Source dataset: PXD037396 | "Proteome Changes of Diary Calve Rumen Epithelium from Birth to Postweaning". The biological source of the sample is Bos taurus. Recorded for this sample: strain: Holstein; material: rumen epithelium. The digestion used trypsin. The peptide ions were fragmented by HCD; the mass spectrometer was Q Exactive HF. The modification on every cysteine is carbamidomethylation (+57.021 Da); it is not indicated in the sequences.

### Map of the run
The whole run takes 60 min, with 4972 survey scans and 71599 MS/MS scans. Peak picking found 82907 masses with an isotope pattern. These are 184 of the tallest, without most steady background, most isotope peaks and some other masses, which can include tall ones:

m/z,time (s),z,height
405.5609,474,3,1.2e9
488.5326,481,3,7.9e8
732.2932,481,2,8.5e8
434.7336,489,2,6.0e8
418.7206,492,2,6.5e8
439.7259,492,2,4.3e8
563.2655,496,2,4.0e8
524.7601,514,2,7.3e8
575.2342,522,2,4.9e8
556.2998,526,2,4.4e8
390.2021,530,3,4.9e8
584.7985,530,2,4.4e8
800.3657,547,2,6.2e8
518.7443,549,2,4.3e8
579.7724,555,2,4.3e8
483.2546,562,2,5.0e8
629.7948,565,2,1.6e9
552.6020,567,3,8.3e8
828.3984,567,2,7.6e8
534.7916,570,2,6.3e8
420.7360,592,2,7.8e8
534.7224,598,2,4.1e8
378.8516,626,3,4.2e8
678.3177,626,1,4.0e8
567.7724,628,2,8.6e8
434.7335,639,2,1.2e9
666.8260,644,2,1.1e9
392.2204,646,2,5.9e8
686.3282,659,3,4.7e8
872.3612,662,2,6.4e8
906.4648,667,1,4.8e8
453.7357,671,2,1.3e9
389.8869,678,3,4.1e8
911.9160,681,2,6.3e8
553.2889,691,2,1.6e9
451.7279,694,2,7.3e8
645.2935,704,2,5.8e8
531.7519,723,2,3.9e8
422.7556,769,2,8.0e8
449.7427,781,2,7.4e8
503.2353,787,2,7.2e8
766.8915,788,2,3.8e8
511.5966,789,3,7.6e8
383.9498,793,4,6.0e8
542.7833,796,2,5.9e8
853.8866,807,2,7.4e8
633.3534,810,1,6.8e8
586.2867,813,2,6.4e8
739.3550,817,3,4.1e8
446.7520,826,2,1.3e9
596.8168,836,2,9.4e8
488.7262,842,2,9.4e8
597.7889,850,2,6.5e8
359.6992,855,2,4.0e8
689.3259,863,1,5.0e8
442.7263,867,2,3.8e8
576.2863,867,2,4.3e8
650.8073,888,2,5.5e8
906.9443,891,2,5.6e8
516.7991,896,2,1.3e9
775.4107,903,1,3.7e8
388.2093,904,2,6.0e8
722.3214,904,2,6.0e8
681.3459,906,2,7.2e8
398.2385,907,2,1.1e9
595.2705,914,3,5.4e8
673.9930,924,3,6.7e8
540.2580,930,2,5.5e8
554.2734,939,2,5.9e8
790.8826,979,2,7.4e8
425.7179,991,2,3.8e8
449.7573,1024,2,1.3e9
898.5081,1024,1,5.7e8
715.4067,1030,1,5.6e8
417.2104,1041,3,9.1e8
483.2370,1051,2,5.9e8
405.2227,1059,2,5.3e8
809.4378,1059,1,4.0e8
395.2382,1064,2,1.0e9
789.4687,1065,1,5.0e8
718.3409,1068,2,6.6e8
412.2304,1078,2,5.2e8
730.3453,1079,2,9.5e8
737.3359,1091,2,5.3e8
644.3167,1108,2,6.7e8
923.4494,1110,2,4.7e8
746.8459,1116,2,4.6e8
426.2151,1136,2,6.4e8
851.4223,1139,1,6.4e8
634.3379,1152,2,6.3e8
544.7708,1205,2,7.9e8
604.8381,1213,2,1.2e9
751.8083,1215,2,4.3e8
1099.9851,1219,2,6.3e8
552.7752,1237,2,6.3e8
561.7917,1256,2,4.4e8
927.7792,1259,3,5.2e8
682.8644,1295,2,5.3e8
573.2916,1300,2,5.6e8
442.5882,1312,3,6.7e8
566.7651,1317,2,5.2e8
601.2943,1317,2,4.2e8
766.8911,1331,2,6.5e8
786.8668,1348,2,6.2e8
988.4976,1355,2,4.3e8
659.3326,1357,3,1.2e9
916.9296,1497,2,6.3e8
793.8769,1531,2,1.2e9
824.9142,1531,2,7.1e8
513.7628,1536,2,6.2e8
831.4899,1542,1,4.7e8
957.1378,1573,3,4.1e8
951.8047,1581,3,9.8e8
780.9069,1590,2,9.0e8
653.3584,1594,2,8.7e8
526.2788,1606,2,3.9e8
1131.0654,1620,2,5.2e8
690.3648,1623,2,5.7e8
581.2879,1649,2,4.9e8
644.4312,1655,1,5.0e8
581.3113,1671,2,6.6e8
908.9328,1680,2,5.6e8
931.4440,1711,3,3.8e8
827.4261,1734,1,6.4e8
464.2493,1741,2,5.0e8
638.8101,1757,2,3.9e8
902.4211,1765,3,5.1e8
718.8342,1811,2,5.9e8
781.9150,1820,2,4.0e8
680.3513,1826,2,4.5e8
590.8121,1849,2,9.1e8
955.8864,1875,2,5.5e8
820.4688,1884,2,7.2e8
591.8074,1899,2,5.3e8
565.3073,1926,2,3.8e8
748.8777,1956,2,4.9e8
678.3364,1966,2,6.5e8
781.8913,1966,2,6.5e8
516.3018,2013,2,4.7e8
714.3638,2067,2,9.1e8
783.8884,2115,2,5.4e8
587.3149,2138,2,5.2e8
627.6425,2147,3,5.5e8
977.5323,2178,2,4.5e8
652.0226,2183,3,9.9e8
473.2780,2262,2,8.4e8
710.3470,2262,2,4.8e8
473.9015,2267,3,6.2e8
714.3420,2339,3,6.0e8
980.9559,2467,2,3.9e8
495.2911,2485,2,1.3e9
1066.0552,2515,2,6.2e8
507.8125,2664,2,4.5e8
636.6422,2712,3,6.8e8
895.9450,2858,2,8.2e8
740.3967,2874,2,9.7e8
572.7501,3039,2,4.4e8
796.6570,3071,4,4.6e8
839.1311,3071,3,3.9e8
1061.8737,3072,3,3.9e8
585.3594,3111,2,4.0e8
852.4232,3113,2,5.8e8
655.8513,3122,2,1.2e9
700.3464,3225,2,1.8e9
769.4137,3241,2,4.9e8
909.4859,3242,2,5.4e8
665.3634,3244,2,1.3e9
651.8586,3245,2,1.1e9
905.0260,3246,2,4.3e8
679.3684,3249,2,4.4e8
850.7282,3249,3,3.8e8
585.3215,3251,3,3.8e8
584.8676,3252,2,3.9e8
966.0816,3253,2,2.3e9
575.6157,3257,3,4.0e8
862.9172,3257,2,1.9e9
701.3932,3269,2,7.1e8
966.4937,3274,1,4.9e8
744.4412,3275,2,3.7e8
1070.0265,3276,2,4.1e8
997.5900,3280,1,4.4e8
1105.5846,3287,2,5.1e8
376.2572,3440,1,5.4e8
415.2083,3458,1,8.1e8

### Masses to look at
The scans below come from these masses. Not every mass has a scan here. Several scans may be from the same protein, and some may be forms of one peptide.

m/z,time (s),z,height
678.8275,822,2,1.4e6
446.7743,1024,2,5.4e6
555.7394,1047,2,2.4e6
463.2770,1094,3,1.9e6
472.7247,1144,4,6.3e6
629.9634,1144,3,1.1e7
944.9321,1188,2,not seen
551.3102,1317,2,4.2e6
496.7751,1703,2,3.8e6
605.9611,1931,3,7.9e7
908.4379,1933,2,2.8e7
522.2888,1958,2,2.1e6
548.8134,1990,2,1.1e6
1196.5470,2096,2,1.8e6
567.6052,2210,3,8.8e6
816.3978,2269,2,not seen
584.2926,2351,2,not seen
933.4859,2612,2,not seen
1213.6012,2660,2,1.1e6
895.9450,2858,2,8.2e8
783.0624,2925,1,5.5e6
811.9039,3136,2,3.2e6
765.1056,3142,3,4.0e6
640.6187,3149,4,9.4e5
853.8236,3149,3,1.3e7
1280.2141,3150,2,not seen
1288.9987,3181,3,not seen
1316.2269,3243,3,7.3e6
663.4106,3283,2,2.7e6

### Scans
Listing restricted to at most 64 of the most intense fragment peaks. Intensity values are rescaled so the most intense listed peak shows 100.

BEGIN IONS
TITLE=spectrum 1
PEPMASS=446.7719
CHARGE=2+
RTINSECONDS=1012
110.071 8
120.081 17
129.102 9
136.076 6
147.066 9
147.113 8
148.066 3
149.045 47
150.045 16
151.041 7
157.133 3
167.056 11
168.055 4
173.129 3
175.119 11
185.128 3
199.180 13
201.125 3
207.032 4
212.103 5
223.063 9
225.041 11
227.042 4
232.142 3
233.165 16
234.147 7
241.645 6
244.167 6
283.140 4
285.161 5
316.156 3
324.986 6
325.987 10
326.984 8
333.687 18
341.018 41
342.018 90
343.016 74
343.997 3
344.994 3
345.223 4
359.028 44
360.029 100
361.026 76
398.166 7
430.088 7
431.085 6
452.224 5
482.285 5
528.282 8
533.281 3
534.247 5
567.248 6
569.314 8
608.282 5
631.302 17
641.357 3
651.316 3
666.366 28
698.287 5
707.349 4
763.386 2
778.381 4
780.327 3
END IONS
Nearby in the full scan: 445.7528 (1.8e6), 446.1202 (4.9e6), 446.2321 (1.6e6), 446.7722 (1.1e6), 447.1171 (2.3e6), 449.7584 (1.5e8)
Fragment matches: immonium H at 110.071; y1 at 175.119; a2 at 199.180; y2 at 232.142; y4^2 at 241.645; y5^2 at 285.161; y6^2 at 333.687; y3 at 345.223; y4 at 482.285; y5 at 569.314; y6 at 666.366
Sequence: LLPSHLGR
Est. probability: 0.90
From: Ribosomal L1 domain-containing protein 1 (RSL1D1, A4FV97)

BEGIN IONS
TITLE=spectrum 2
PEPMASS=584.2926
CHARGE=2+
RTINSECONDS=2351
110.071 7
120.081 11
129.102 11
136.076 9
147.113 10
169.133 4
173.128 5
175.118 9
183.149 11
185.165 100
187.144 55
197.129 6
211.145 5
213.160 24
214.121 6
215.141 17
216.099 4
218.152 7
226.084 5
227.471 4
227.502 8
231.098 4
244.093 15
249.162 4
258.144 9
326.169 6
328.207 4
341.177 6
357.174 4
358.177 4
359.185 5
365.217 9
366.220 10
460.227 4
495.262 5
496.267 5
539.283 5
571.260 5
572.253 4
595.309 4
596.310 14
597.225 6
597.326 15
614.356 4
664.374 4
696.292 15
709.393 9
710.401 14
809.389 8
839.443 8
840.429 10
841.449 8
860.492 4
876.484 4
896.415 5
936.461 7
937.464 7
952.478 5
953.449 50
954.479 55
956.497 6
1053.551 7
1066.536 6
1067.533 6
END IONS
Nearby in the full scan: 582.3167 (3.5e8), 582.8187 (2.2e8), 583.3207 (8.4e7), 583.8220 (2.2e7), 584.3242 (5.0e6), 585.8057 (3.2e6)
Fragment matches: y1 at 175.118; a2 at 187.144; b2-H2O at 197.129; b2 at 215.141; int(LGS) at 258.144; b4-H2O at 341.177; b4 at 359.185; y4 at 597.225; y5 at 696.292; y6 at 809.389; y7 at 896.415; y8 at 953.449; y9 at 1066.536; y9 iso1 at 1067.533
Sequence: TLGSIVMMCR
Est. probability: 0.90
From: Complement factor H (CFH, Q28085)

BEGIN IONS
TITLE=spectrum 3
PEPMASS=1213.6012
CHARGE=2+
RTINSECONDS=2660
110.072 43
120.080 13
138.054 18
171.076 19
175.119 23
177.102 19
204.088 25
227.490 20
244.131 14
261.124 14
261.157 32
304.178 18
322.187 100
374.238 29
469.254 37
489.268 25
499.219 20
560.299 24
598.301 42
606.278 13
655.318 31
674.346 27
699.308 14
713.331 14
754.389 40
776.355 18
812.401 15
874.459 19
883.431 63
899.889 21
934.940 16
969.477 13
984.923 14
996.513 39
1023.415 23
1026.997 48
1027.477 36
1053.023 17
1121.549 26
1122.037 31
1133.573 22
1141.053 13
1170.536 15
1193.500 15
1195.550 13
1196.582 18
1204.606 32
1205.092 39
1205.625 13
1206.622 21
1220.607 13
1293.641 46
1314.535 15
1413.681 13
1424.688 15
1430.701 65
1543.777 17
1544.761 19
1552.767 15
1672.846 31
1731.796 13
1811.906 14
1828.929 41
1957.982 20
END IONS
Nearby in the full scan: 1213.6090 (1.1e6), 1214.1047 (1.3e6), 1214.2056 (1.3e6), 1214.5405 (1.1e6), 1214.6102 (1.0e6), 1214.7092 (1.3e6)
Fragment matches: immonium H at 110.072; immonium F at 120.080; y2-NH3 at 244.131; y2 at 261.157; b3-H2O at 304.178; b3 at 322.187; y3 at 374.238; b4 at 469.254; y4 at 489.268; y5 at 560.299; b5 at 598.301; b6 at 655.318; y6 at 674.346; b7 at 754.389; y8 at 874.459; b8 at 883.431; b18^2 at 969.477; b9 at 996.513; b19^2 at 1026.997; y19^2 at 1053.023; y20^2 at 1121.549; b10 at 1133.573; p-H2O^2 at 1204.606; p-NH3^2 at 1205.092; y11 at 1206.622; b11 at 1220.607; y12 at 1293.641; y13-NH3 at 1413.681; b13 at 1424.688; y13 at 1430.701; y14 at 1543.777; b14 at 1552.767; y15 at 1672.846; y17-NH3 at 1811.906; y17 at 1828.929; y18 at 1957.982
Sequence: ALHFEGVEIHSGFQSLNADINK
Est. probability: 0.99
From: Leukocyte elastase inhibitor (SERPINB1, Q1JPB0)

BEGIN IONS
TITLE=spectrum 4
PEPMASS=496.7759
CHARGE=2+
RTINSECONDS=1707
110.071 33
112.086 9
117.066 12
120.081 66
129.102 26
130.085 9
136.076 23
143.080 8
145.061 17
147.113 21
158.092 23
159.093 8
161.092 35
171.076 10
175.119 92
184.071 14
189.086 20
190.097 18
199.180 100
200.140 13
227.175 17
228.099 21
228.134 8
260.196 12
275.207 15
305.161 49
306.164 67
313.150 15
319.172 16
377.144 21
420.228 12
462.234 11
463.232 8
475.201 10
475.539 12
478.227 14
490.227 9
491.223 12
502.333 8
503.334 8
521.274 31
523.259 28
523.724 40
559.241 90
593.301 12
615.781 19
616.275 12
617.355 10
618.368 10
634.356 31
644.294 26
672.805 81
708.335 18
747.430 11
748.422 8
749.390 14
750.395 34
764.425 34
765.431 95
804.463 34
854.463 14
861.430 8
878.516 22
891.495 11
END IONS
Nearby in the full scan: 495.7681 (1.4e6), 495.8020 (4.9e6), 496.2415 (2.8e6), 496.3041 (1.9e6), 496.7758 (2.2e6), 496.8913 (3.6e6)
Fragment matches: y1-H2O at 129.102; y1-NH3 at 130.085; y1 at 147.113; a2 at 161.092; b2-H2O at 171.076; b2 at 189.086; b3-H2O at 228.099; y2 at 260.196; y3 at 420.228; y4 at 521.274; y5 at 634.356; y7 at 804.463; y8 at 891.495
Sequence: TSGLITCLK
Est. probability: 0.99
From: Complement factor H (CFH, Q28085)

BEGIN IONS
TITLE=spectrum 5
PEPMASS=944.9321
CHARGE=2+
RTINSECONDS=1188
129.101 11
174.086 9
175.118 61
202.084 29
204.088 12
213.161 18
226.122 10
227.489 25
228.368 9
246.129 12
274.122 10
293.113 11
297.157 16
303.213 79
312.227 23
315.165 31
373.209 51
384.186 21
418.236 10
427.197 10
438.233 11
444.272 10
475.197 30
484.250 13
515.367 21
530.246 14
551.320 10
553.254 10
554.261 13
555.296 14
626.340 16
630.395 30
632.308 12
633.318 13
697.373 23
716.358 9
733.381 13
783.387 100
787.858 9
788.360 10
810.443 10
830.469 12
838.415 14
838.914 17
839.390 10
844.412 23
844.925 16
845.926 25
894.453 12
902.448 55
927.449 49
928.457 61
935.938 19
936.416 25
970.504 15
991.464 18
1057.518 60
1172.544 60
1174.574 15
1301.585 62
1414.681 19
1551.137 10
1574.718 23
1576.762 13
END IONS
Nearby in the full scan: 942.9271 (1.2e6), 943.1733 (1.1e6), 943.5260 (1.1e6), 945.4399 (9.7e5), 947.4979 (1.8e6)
Fragment matches: a2 at 174.086; y1 at 175.118; b2 at 202.084; int(LC-CO) at 246.129; int(LC) at 274.122; b3-H2O at 297.157; y2 at 303.213; b3 at 315.165; y3 at 418.236; b4 at 475.197; y4 at 555.296; y5 at 626.340; y6 at 697.373; y13^2 at 787.858; y13^2 iso1 at 788.360; y7 at 810.443; y14^2 at 844.412; p-H2O^2 at 935.938; p-NH3^2 at 936.416; y8 at 970.504; y9 at 1057.518; y10 at 1172.544; y11 at 1301.585; y12 at 1414.681; y13 at 1574.718
Sequence: NSLCIEN(deam)SCIAAHDKR
Est. probability: 0.99
From: Transforming growth factor-beta-induced protein ig-h3 (TGFBI, P55906)

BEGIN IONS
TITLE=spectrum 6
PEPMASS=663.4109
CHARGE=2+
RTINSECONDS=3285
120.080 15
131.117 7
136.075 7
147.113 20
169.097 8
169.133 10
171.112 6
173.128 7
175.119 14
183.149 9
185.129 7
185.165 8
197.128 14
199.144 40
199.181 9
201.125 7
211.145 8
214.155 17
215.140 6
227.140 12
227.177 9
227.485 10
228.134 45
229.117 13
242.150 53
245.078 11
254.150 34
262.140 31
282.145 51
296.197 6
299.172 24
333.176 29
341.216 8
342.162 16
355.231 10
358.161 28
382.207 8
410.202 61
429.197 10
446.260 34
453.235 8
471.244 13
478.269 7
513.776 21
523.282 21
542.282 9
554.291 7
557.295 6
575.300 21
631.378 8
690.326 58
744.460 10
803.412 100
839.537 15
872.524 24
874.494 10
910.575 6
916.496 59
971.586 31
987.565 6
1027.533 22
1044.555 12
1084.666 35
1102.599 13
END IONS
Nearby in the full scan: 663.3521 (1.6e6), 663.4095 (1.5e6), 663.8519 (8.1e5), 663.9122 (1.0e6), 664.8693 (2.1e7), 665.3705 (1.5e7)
Fragment matches: y1 at 175.119; a2 at 214.155; b2 at 242.150; b3 at 355.231; y5 at 631.378; y6 at 744.460; y7 at 872.524; y8 at 971.586; y9 at 1084.666
Sequence: IQIVQLLETLR
Est. probability: 0.99
From: Beta-1,3-glucosyltransferase (B3GLCT, A0AAA9TL60)

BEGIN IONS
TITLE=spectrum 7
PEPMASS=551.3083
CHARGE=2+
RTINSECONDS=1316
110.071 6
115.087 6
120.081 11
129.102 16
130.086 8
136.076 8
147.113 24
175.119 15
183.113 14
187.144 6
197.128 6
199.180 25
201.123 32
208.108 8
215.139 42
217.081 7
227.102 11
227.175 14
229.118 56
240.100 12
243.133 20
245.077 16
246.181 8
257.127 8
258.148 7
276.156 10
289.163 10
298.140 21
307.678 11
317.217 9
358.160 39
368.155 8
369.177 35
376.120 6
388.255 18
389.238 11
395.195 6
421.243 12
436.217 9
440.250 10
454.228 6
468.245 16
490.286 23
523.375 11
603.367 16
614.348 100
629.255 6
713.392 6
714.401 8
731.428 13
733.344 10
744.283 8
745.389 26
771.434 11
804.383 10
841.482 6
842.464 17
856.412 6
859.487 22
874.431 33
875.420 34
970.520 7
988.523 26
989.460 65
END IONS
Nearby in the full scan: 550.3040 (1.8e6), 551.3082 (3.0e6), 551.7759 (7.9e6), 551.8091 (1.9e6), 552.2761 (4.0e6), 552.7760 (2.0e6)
Fragment matches: y1-H2O at 129.102; y1-NH3 at 130.086; y1 at 147.113; a2 at 215.139; b2 at 243.133; y2-H2O at 258.148; y2 at 276.156; y3 at 389.238; y7-H2O^2 at 421.243; y4 at 490.286; y5 at 603.367; y6-NH3 at 714.401; y6 at 731.428; y7-H2O at 841.482; y7-NH3 at 842.464; y7 at 859.487; y8-H2O at 970.520; y8 at 988.523
Sequence: IEQQLTLEK
Est. probability: 0.99
From: Leukocyte elastase inhibitor (SERPINB1, Q1JPB0)
Further peaks fit a co-eluting peptide: IDEMPEAAVK (2+), giving b2 at 229.118; y2 at 246.181; y3 at 317.217; b3 at 358.160; y4 at 388.255; y6 at 614.348; y7 at 745.389; y8 at 874.431; y9 at 989.460

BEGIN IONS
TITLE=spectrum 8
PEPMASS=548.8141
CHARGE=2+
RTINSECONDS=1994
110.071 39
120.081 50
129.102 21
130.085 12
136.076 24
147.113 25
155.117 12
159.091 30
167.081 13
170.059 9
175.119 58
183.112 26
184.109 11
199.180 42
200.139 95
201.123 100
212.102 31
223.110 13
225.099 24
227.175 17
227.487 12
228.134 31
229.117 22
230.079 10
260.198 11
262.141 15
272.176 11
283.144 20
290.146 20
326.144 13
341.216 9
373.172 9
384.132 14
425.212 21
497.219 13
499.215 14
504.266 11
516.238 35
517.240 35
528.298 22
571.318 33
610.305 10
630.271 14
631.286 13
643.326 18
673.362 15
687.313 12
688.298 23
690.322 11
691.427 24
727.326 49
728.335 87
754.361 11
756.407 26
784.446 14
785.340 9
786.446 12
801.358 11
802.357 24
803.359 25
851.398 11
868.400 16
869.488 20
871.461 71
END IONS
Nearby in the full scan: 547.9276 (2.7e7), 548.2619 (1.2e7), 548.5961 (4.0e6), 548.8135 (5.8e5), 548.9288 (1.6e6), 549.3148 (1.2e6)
Fragment matches: immonium H at 110.071; y1-H2O at 129.102; y1-NH3 at 130.085; y1 at 147.113; a2 at 200.139; b2 at 228.134; y2 at 260.198; b3 at 341.216; y4 at 528.298; y5 at 643.326; y6 at 756.407; y7 at 869.488
Sequence: NLLLN(deam)HMIK
Est. probability: 0.85
Other possibilities: other - 0.15
From: Transforming growth factor-beta-induced protein ig-h3 (TGFBI, P55906)

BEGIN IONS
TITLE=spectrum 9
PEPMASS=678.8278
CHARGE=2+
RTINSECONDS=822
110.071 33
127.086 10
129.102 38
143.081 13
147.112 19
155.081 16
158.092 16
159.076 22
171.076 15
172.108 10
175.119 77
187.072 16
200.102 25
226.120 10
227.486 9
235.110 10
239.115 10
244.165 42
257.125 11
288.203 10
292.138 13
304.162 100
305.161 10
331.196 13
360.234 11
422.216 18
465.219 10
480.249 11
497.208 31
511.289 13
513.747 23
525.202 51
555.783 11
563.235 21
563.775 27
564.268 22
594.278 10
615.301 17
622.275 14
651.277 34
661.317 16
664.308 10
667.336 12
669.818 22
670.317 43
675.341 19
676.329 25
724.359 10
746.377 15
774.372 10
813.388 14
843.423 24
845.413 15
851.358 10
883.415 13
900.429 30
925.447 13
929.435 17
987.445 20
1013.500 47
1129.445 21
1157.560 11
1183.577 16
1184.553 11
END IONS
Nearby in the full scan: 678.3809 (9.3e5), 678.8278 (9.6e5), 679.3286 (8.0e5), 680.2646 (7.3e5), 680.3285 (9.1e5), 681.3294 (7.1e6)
Fragment matches: immonium H at 110.071; y1-NH3 at 158.092; a2 at 172.108; y1 at 175.119; b2 at 200.102; b3-H2O at 239.115; b3 at 257.125; y2 at 304.162; y5 at 563.235; b7-NH3 at 664.308; p-H2O^2 at 669.818; p-NH3^2 at 670.317; y6 at 676.329; y7 at 813.388; y8 at 900.429; y9 at 987.445; y11 at 1157.560
Sequence: QAGLSSHLSGN(deam)ER
Est. probability: 0.98
From: Transforming growth factor-beta-induced protein ig-h3 (TGFBI, P55906)

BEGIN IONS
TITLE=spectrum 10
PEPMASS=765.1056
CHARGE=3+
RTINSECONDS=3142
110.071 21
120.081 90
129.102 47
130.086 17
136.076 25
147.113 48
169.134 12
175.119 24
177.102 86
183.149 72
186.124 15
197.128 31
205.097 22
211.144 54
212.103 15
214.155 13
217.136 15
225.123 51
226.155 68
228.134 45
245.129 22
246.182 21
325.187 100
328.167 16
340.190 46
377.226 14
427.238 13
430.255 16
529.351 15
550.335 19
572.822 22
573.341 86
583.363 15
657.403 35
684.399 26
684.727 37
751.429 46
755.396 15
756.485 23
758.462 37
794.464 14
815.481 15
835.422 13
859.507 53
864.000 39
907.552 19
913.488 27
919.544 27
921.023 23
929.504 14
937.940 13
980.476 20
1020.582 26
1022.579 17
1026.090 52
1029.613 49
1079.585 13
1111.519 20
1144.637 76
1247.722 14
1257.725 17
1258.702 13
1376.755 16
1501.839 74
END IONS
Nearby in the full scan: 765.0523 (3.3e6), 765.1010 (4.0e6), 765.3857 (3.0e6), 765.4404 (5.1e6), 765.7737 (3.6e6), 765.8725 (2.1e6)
Fragment matches: y1-H2O at 129.102; y1-NH3 at 130.086; immonium Y at 136.076; y1 at 147.113; b2-H2O at 225.123; y19^3 at 684.399; b16^2 at 864.000; y19^2 at 1026.090
Sequence: LEILDKLLVEIGVGAYGTVYK
Est. probability: 0.30
Other possibilities: other - 0.70
From: Cyclin-dependent kinase 4 (G3MX00), if the peptide is right

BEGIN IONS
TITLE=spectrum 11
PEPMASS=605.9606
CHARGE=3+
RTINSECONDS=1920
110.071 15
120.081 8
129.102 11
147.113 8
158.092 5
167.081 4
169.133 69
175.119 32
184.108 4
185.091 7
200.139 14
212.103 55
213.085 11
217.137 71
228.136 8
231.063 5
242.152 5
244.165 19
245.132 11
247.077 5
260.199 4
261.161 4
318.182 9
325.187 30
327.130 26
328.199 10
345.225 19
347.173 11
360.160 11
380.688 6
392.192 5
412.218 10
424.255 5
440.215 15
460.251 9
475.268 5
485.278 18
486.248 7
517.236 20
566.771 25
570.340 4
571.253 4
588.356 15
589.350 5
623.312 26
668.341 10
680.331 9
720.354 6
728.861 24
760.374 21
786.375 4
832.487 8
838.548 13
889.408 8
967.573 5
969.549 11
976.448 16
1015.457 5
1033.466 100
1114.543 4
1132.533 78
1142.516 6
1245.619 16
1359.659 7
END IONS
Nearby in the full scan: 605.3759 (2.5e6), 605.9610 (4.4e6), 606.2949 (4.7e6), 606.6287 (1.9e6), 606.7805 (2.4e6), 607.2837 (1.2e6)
Fragment matches: immonium H at 110.071; y1-NH3 at 158.092; y1 at 175.119; int(PN-CO) at 184.108; int(DP-CO) at 185.091; int(PN) at 212.103; int(DP) at 213.085; a2 at 217.137; b2 at 245.132; int(PNI) at 325.187; int(DPN) at 327.130; y3-NH3 at 328.199; y3 at 345.225; b3 at 360.160; y6^2 at 380.688; int(PNIV) at 424.255; int(DPNI) at 440.215; y4 at 460.251; y9^2 at 517.236; y10^2 at 566.771; b5 at 571.253; y5 at 623.312; y12^2 at 680.331; y13-NH3^2 at 720.354; y13^2 at 728.861; y6 at 760.374; y14^2 at 786.375; y7 at 889.408; y8 at 976.448; y9-H2O at 1015.457; y9 at 1033.466; y10 at 1132.533; y11 at 1245.619; y12 at 1359.659
Sequence: IMDPNIVGSEHYDVAR
Est. probability: 0.99
From: ATP synthase F(1) complex catalytic subunit beta, mitochondrial (ATP5F1B, P00829)

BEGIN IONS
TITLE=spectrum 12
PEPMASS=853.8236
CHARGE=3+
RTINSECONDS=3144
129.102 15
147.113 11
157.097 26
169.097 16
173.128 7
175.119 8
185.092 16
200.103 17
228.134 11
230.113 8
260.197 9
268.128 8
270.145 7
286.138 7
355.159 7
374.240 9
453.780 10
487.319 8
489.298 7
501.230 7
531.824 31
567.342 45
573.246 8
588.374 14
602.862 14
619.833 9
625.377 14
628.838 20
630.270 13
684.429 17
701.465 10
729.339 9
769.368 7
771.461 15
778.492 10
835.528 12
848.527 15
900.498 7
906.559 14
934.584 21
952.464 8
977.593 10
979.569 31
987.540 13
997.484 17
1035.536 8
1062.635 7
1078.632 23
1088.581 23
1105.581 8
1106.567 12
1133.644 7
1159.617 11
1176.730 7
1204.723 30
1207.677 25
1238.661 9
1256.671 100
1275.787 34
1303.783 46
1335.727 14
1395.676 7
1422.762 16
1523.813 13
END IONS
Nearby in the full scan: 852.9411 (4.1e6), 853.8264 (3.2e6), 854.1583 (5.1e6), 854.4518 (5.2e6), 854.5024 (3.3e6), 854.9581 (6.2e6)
Fragment matches: a2 at 129.102; y1 at 147.113; b2 at 157.097; int(PA) at 169.097; int(QA) at 200.103; b3 at 228.134; y2 at 260.197; int(PAT) at 270.145; b11^2 at 531.824; b12^2 at 567.342; b13^2 at 602.862; y12-H2O^2 at 619.833; b7 at 625.377; y12^2 at 628.838; y6 at 684.429; y7 at 771.461; y8 at 900.498; b10 at 934.584; y9 at 987.540; b11 at 1062.635; y10 at 1088.581; y11 at 1159.617; b13 at 1204.723; y12-H2O at 1238.661; y12 at 1256.671; a14 at 1275.787; b14 at 1303.783
Sequence: GVAGALRPLVQAAVPATSESPVLDLK
Est. probability: 0.99
From: Cytochrome b-c1 complex subunit Rieske, mitochondrial (UQCRFS1, P13272)
Further peaks fit a co-eluting peptide: SPTSQEVMFLTIQVK (2+), giving b2 at 185.092; b3 at 286.138; y3 at 374.240; b5 at 501.230; y5 at 588.374; b6 at 630.270; b7 at 729.339; y7 at 848.527; y8 at 979.569; y9 at 1078.632; y10 at 1207.677; y11 at 1335.727; y12 at 1422.762; y13 at 1523.813

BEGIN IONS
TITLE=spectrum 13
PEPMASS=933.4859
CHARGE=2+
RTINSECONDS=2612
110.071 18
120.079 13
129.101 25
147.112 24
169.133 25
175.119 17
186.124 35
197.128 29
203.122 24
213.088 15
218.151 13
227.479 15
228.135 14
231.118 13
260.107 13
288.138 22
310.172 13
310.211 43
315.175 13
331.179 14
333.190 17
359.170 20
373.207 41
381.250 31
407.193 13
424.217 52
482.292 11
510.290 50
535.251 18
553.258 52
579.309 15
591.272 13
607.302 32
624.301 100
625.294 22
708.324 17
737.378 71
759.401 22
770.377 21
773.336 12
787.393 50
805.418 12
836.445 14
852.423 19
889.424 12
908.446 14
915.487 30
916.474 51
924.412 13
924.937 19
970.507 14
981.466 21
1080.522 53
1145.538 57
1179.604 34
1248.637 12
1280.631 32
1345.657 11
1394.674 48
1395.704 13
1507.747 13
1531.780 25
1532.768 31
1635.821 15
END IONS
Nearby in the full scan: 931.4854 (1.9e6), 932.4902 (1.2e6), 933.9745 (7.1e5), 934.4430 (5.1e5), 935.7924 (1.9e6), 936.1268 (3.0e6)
Fragment matches: immonium H at 110.071; y1-H2O at 129.101; y1 at 147.112; a2 at 203.122; b2 at 231.118; int(MGA) at 260.107; b3 at 288.138; a4 at 331.179; b4 at 359.170; y3 at 373.207; y5 at 625.294; b15-NH3^2 at 787.393; y7 at 852.423; y8 at 981.466; y9 at 1080.522; y10 at 1179.604; y11 at 1280.631; y12 at 1394.674; y13 at 1507.747; y15 at 1635.821
Sequence: VMGALNTVVENLHDPEK
Est. probability: 0.90
From: Cytoglobin (CYGB, E1BMU2)

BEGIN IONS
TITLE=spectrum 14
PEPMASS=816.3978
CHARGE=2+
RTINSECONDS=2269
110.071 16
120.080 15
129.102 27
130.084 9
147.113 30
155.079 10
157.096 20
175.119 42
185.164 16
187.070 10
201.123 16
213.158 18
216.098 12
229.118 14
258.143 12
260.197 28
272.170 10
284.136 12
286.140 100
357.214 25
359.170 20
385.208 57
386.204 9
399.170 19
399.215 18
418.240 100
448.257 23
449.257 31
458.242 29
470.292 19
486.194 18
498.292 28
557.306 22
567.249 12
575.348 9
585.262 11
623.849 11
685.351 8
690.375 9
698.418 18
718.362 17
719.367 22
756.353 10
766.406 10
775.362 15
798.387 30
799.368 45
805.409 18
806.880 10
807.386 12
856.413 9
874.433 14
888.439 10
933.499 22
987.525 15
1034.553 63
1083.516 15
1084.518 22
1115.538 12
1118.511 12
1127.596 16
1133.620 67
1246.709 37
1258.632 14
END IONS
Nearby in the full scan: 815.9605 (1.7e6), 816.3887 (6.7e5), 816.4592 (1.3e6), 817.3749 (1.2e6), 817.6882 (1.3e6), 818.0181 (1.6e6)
Fragment matches: no assignments
Sequence: none found

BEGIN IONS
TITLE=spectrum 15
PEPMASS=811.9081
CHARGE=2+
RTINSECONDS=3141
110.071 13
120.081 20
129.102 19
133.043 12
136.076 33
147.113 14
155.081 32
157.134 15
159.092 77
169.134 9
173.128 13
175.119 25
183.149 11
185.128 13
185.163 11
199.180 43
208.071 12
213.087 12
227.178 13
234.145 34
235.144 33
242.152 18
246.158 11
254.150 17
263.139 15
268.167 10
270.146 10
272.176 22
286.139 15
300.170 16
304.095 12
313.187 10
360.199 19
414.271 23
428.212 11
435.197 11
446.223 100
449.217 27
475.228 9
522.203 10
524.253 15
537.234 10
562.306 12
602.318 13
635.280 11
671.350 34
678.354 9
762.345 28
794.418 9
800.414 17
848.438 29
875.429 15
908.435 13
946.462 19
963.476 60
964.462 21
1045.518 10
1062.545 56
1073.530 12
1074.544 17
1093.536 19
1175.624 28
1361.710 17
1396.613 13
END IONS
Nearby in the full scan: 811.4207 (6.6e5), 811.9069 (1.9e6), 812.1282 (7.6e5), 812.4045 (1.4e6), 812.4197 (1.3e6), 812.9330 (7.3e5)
Fragment matches: immonium F at 120.081; y1-H2O at 129.102; immonium C(cam) at 133.043; y1 at 147.113; a2 at 199.180; b2 at 227.178; y2 at 234.145; int(GVP) at 254.150; int(LDG) at 286.139; int(DGM) at 304.095; y4-H2O at 428.212; y4 at 446.223; y6 at 602.318; y7 at 762.345; y8 at 875.429; y9 at 946.462; y10 at 1093.536; y13 at 1396.613
Sequence: ILDGMFAICGVPDSK
Est. probability: 0.90
From: Histidine--tRNA ligase, cytoplasmic (HARS1, Q2KI84)
Further peaks fit a co-eluting peptide: YVWLVYEQEGPLK (2+), giving b2 at 263.139; y4 at 414.271; b3 at 449.217; b4 at 562.306; y7 at 800.414; y8 at 963.476; y9 at 1062.545; y10 at 1175.624; y11 at 1361.710

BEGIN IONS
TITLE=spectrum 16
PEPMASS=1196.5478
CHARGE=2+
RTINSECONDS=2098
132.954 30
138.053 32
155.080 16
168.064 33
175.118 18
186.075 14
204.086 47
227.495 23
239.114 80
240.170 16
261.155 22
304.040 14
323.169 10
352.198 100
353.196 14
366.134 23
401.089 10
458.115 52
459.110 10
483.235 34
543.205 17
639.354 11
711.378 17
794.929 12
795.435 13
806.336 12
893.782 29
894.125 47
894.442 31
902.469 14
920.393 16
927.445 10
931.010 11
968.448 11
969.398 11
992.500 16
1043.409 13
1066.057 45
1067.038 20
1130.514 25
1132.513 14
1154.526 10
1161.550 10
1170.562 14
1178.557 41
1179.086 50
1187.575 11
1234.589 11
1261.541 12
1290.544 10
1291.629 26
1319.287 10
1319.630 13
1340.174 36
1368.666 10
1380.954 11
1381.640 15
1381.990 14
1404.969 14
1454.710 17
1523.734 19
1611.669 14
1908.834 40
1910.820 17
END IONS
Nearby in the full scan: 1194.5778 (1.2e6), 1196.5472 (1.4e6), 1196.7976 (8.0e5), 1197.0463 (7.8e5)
Fragment matches: b2 at 239.114; y2 at 261.155; b3 at 352.198; b4 at 483.235; y14^2 at 806.336; y8 at 920.393; b8 at 927.445; y10 at 1130.514; b11 at 1261.541; y11 at 1290.544; y14 at 1611.669; y17 at 1908.834
Sequence: THIMPAEFSSCPLNSDEDVNK at M+1
Est. probability: 0.80
Other possibilities: other - 0.20
From: Ester hydrolase C11orf54 homolog (Q2HJH3), if the peptide is right

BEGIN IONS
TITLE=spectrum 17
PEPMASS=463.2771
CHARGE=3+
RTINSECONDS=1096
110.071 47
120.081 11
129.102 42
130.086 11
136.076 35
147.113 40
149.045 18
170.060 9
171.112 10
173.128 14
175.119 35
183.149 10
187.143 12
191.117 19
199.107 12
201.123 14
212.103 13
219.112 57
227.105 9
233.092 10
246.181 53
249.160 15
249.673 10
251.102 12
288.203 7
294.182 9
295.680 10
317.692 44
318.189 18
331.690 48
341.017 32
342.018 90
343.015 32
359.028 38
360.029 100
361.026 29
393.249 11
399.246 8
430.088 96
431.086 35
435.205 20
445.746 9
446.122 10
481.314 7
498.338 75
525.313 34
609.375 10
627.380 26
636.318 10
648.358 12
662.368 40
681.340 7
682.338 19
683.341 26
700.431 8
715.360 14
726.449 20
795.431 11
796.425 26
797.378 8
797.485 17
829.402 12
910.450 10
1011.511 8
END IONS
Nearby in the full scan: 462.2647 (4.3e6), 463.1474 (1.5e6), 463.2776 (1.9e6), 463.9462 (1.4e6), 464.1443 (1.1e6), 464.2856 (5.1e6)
Fragment matches: immonium H at 110.071; a2 at 173.128; y1 at 175.119; b2 at 201.123; y4^2 at 249.673; y2 at 288.203; b6^2 at 331.690; b8^2 at 445.746; y4-NH3 at 481.314; y4 at 498.338; b5 at 525.313; y5-H2O at 609.375; y5 at 627.380; b6 at 662.368; y6 at 726.449
Sequence: TVRPAHVEPLLR
Est. probability: 0.99
From: Nicotinate phosphoribosyltransferase (NAPRT, A5PK51)

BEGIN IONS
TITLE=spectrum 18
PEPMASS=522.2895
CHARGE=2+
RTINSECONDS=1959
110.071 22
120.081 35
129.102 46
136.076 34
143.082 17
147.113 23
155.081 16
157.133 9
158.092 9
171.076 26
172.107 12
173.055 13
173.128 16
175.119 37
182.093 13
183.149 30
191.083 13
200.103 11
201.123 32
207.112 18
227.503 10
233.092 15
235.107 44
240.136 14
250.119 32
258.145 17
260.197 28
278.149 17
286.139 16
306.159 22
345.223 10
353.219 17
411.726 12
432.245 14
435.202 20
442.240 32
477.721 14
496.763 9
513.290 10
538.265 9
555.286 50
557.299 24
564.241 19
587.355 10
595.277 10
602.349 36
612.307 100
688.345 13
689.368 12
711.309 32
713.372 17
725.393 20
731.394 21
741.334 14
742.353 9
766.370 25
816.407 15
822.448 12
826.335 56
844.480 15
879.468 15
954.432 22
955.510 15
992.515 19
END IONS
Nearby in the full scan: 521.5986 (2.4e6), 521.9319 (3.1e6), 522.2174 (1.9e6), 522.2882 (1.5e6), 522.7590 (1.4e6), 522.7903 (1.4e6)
Fragment matches: y1-H2O at 129.102; y1 at 147.113; a2 at 172.107; b2-H2O at 182.093; b2 at 200.103; y2 at 260.197; y4 at 432.245; p-H2O^2 at 513.290; y6 at 602.349; y7 at 731.394; b8-H2O at 766.370; y8 at 844.480
Sequence: QALEGLGDLK
Est. probability: 0.99
From: Histidine--tRNA ligase, cytoplasmic (HARS1, Q2KI84) (or a close relative)

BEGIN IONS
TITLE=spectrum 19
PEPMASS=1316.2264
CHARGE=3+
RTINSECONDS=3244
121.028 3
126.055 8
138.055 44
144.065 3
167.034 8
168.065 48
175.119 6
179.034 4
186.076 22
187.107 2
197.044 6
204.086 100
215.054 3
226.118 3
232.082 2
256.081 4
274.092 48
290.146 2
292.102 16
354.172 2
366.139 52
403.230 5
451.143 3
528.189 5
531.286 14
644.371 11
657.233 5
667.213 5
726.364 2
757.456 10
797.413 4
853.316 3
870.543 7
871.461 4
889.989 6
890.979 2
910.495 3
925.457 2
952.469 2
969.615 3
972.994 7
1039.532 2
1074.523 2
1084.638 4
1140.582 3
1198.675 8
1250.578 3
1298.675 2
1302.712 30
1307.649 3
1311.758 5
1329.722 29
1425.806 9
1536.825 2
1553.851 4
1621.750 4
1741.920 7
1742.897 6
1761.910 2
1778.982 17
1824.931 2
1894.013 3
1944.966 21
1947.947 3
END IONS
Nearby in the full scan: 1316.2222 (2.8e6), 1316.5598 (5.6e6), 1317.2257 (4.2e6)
Fragment matches: HexNAc fragment oxonium at 138.055; HexNAc fragment oxonium at 144.065; HexNAc-2H2O oxonium at 168.065; HexNAc-H2O oxonium at 186.076; HexNAc oxonium at 204.086; NeuAc-H2O oxonium at 274.092; NeuAc oxonium at 292.102; HexHexNAc oxonium at 366.139; Hex2HexNAc oxonium at 528.189; HexHexNAcNeuAc oxonium at 657.233; y6 at 726.364; y7 at 797.413; Y0^2 at 871.461; y8 at 910.495; Y1^2 at 972.994; y9 at 1039.532; Y2^2 at 1074.523; y10 at 1140.582; Y0 at 1741.920; Y1 at 1944.966
Sequence: GLGFN(HexNAc4Hex5NeuAc2)LTELAEAEIHK
Est. probability: 0.90
From: Alpha-1-antiproteinase (SERPINA1, P34955)

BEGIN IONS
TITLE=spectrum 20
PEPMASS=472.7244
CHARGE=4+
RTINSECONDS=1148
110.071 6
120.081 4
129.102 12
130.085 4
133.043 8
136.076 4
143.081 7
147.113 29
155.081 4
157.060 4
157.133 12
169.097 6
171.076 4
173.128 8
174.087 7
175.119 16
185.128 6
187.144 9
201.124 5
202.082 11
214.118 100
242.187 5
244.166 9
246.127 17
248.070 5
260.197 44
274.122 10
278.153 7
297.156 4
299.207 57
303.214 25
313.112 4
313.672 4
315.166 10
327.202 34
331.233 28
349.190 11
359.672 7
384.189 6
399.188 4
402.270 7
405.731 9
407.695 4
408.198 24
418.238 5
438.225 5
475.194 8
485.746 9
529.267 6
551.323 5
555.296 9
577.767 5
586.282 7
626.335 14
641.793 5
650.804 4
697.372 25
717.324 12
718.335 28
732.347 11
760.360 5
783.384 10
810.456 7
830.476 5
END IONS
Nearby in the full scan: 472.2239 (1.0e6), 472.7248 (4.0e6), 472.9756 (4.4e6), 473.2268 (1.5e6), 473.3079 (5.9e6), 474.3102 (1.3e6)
Relative to scan 5, this peptide measures about 0.98 Da lighter. Shared peaks include that scan's b4, y1, y2, y3, y4, y5, y6 and y7.
Fragment matches: immonium H at 110.071; immonium C(cam) at 133.043; a2 at 174.087; y1 at 175.119; b2 at 202.082; y4^2 at 278.153; b3-H2O at 297.156; y2 at 303.214; y5^2 at 313.672; b3 at 315.166; y6^2 at 349.190; y7^2 at 405.731; y3 at 418.238; b4 at 475.194; y8^2 at 485.746; y9^2 at 529.267; y4 at 555.296; y10-NH3^2 at 577.767; y10^2 at 586.282; y5 at 626.335; y11^2 at 650.804; y6 at 697.372; b6 at 717.324; y7 at 810.456
Sequence: NSLCIENSCIAAHDKR
Est. probability: 0.99
From: Transforming growth factor-beta-induced protein ig-h3 (TGFBI, P55906)

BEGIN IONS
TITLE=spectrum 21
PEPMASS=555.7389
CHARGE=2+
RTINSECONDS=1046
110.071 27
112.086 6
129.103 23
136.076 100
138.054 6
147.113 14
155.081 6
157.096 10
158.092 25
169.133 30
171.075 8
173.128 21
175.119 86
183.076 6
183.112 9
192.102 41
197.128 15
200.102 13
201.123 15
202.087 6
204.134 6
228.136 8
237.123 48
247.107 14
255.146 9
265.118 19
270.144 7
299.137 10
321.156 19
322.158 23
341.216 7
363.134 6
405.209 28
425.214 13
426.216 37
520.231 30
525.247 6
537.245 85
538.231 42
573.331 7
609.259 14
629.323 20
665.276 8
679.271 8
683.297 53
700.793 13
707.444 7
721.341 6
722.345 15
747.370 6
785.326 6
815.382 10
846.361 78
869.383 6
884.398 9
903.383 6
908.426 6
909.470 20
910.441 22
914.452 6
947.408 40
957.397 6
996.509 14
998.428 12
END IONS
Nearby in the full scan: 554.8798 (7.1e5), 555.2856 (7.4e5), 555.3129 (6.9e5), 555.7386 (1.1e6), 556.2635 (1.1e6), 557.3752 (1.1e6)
Fragment matches: immonium R-NH3 at 112.086; immonium Y at 136.076; y1-NH3 at 158.092; y1 at 175.119; a2 at 237.123; b2-H2O at 247.107; b2 at 265.118; y3 at 405.209; y4 at 520.231; y5 at 683.297; y6 at 846.361; y7 at 947.408
Sequence: YTYYDTER
Est. probability: 0.99
From: Eukaryotic translation initiation factor 3 subunit F (EIF3F, E1BLZ8)

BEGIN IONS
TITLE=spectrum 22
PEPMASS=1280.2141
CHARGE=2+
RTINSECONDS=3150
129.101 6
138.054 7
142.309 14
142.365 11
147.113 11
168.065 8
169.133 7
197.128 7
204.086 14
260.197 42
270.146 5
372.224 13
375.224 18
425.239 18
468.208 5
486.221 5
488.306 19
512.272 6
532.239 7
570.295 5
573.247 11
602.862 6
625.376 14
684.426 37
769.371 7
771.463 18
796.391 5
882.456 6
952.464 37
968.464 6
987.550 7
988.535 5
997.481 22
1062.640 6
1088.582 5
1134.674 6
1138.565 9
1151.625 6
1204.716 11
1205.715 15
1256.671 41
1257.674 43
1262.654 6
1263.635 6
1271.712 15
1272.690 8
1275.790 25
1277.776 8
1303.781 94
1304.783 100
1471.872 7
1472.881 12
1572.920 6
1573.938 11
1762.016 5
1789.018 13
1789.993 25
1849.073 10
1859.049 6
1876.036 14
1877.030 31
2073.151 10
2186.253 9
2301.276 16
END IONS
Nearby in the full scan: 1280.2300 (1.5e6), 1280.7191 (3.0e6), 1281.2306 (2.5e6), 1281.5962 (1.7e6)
Same neutral mass as scan 12, in a different charge state and at about the same time. Shared peaks include scan 12's b13^2, b14, y1, y2, y6, y7, y10 and y12.
Fragment matches: a2 at 129.101; y1 at 147.113; int(VP-CO) at 169.133; int(VP) at 197.128; y2 at 260.197; int(PAT) at 270.146; y3 at 375.224; int(PVLD) at 425.239; int(PATSE) at 486.221; y4 at 488.306; int(PATSES) at 573.247; b13^2 at 602.862; b7 at 625.376; y6 at 684.426; y7 at 771.463; b11 at 1062.640; y10 at 1088.582; b13 at 1204.716; b13 iso1 at 1205.715; y12 at 1256.671; y12 iso1 at 1257.674; p-NH3^2 at 1271.712; a14 at 1275.790; b14 at 1303.781; b14 iso1 at 1304.783; b16 at 1471.872; b16 iso1 at 1472.881; b17 at 1572.920; b20 at 1876.036; b20 iso1 at 1877.030; y20-H2O at 2073.151; y21-H2O at 2186.253
Sequence: GVAGALRPLVQAAVPATSESPVLDLK
Est. probability: 0.90
From: Cytochrome b-c1 complex subunit Rieske, mitochondrial (UQCRFS1, P13272)

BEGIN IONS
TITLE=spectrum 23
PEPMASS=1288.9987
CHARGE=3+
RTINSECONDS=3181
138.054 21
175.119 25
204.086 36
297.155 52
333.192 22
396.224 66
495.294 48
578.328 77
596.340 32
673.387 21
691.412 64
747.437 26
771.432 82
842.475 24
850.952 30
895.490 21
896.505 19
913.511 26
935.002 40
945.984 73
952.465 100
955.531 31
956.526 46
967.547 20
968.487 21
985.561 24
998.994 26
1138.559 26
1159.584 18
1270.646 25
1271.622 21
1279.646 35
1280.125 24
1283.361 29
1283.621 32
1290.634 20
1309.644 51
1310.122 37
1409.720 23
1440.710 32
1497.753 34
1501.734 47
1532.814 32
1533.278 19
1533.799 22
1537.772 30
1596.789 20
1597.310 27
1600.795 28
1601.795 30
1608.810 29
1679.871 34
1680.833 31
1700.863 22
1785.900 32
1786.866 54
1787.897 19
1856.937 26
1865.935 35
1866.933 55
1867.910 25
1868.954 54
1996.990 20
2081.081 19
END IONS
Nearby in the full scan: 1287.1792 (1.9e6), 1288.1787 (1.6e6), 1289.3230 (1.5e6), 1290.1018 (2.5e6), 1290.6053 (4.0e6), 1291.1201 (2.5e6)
Fragment matches: y1 at 175.119; b7 at 673.387; y7 at 747.437; y16^2 at 850.952; y18^2 at 935.002; b10-H2O at 967.547; b10 at 985.561; b19^2 at 998.994; y22-NH3^2 at 1159.584; y25^2 at 1309.644; y27^2 at 1440.710; y14 at 1532.814; y30^2 at 1596.789; y32-H2O^2 at 1680.833; y16 at 1700.863; y34-H2O^2 at 1787.897; y18 at 1868.954; b19 at 1996.990
Sequence: KGSITSVQAIYVPADDLTDPAPATTFAHLDATTVLSR with a sodium ion in place of a proton (+21.982 Da); the site is not settled
Est. probability: 0.40
Other possibilities: other - 0.60
From: ATP synthase F(1) complex catalytic subunit beta, mitochondrial (ATP5F1B, P00829), if the peptide is right

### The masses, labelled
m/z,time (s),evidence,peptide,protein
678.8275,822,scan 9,QAGLSSHLSGN(deam)ER,TGFBI
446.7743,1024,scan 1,LLPSHLGR,RSL1D1
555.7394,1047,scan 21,YTYYDTER,EIF3F
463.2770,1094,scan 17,TVRPAHVEPLLR,NAPRT
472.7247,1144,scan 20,NSLCIENSCIAAHDKR,TGFBI
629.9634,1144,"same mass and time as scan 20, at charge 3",NSLCIENSCIAAHDKR,TGFBI
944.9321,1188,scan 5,NSLCIEN(deam)SCIAAHDKR,TGFBI
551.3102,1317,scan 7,IEQQLTLEK,SERPINB1
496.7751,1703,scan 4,TSGLITCLK,CFH
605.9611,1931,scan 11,IMDPNIVGSEHYDVAR,ATP5F1B
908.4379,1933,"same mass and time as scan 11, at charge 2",IMDPNIVGSEHYDVAR,ATP5F1B
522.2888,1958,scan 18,QALEGLGDLK,HARS1 (or a close relative)
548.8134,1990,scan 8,NLLLN(deam)HMIK,TGFBI
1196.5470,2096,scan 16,THIMPAEFSSCPLNSDEDVNK at M+1 (uncertain),"Ester hydrolase C11orf54 homolog (Q2HJH3), if the peptide is right"
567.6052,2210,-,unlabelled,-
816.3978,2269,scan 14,unlabelled,-
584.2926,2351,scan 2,TLGSIVMMCR,CFH
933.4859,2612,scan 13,VMGALNTVVENLHDPEK,CYGB
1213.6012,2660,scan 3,ALHFEGVEIHSGFQSLNADINK,SERPINB1
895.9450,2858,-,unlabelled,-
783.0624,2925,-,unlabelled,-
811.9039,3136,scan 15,ILDGMFAICGVPDSK,HARS1
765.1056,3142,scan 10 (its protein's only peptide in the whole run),LEILDKLLVEIGVGAYGTVYK (only a guess),"Cyclin-dependent kinase 4 (G3MX00), if the peptide is right (rests on one peptide)"
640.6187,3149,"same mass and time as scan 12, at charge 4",GVAGALRPLVQAAVPATSESPVLDLK,UQCRFS1
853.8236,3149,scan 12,GVAGALRPLVQAAVPATSESPVLDLK,UQCRFS1
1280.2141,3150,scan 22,GVAGALRPLVQAAVPATSESPVLDLK,UQCRFS1
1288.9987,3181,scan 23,KGSITSVQAIYVPADDLTDPAPATTFAHLDATTVLSR + a sodium ion in place of a proton (+21.982 Da) (site open) (only a guess),"ATP5F1B, if the peptide is right"
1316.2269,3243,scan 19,GLGFN(HexNAc4Hex5NeuAc2)LTELAEAEIHK,SERPINA1
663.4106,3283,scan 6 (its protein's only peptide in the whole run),IQIVQLLETLR,B3GLCT (rests on one peptide)

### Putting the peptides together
- Scans 2 and 4: 2 peptides of Complement factor H (CFH, Q28085). These scans cover residues 58-67 and 486-494 of its 1236 residues.
- Scans 3 and 7: 2 peptides of Leukocyte elastase inhibitor (SERPINB1, Q1JPB0). These scans cover residues 57-78 and 245-253 of its 377 residues.
- Scans 5, 8, 9 and 20: 3 peptides of Transforming growth factor-beta-induced protein ig-h3 (TGFBI, P55906). These scans cover residues 397-409, 433-441 and 470-485 of its 683 residues.
- Scans 15 and 18: 2 peptides of Histidine--tRNA ligase, cytoplasmic (HARS1, Q2KI84). These scans cover residues 216-230 and 294-303 of its 509 residues. 1 of the peptides could also come from a close relative.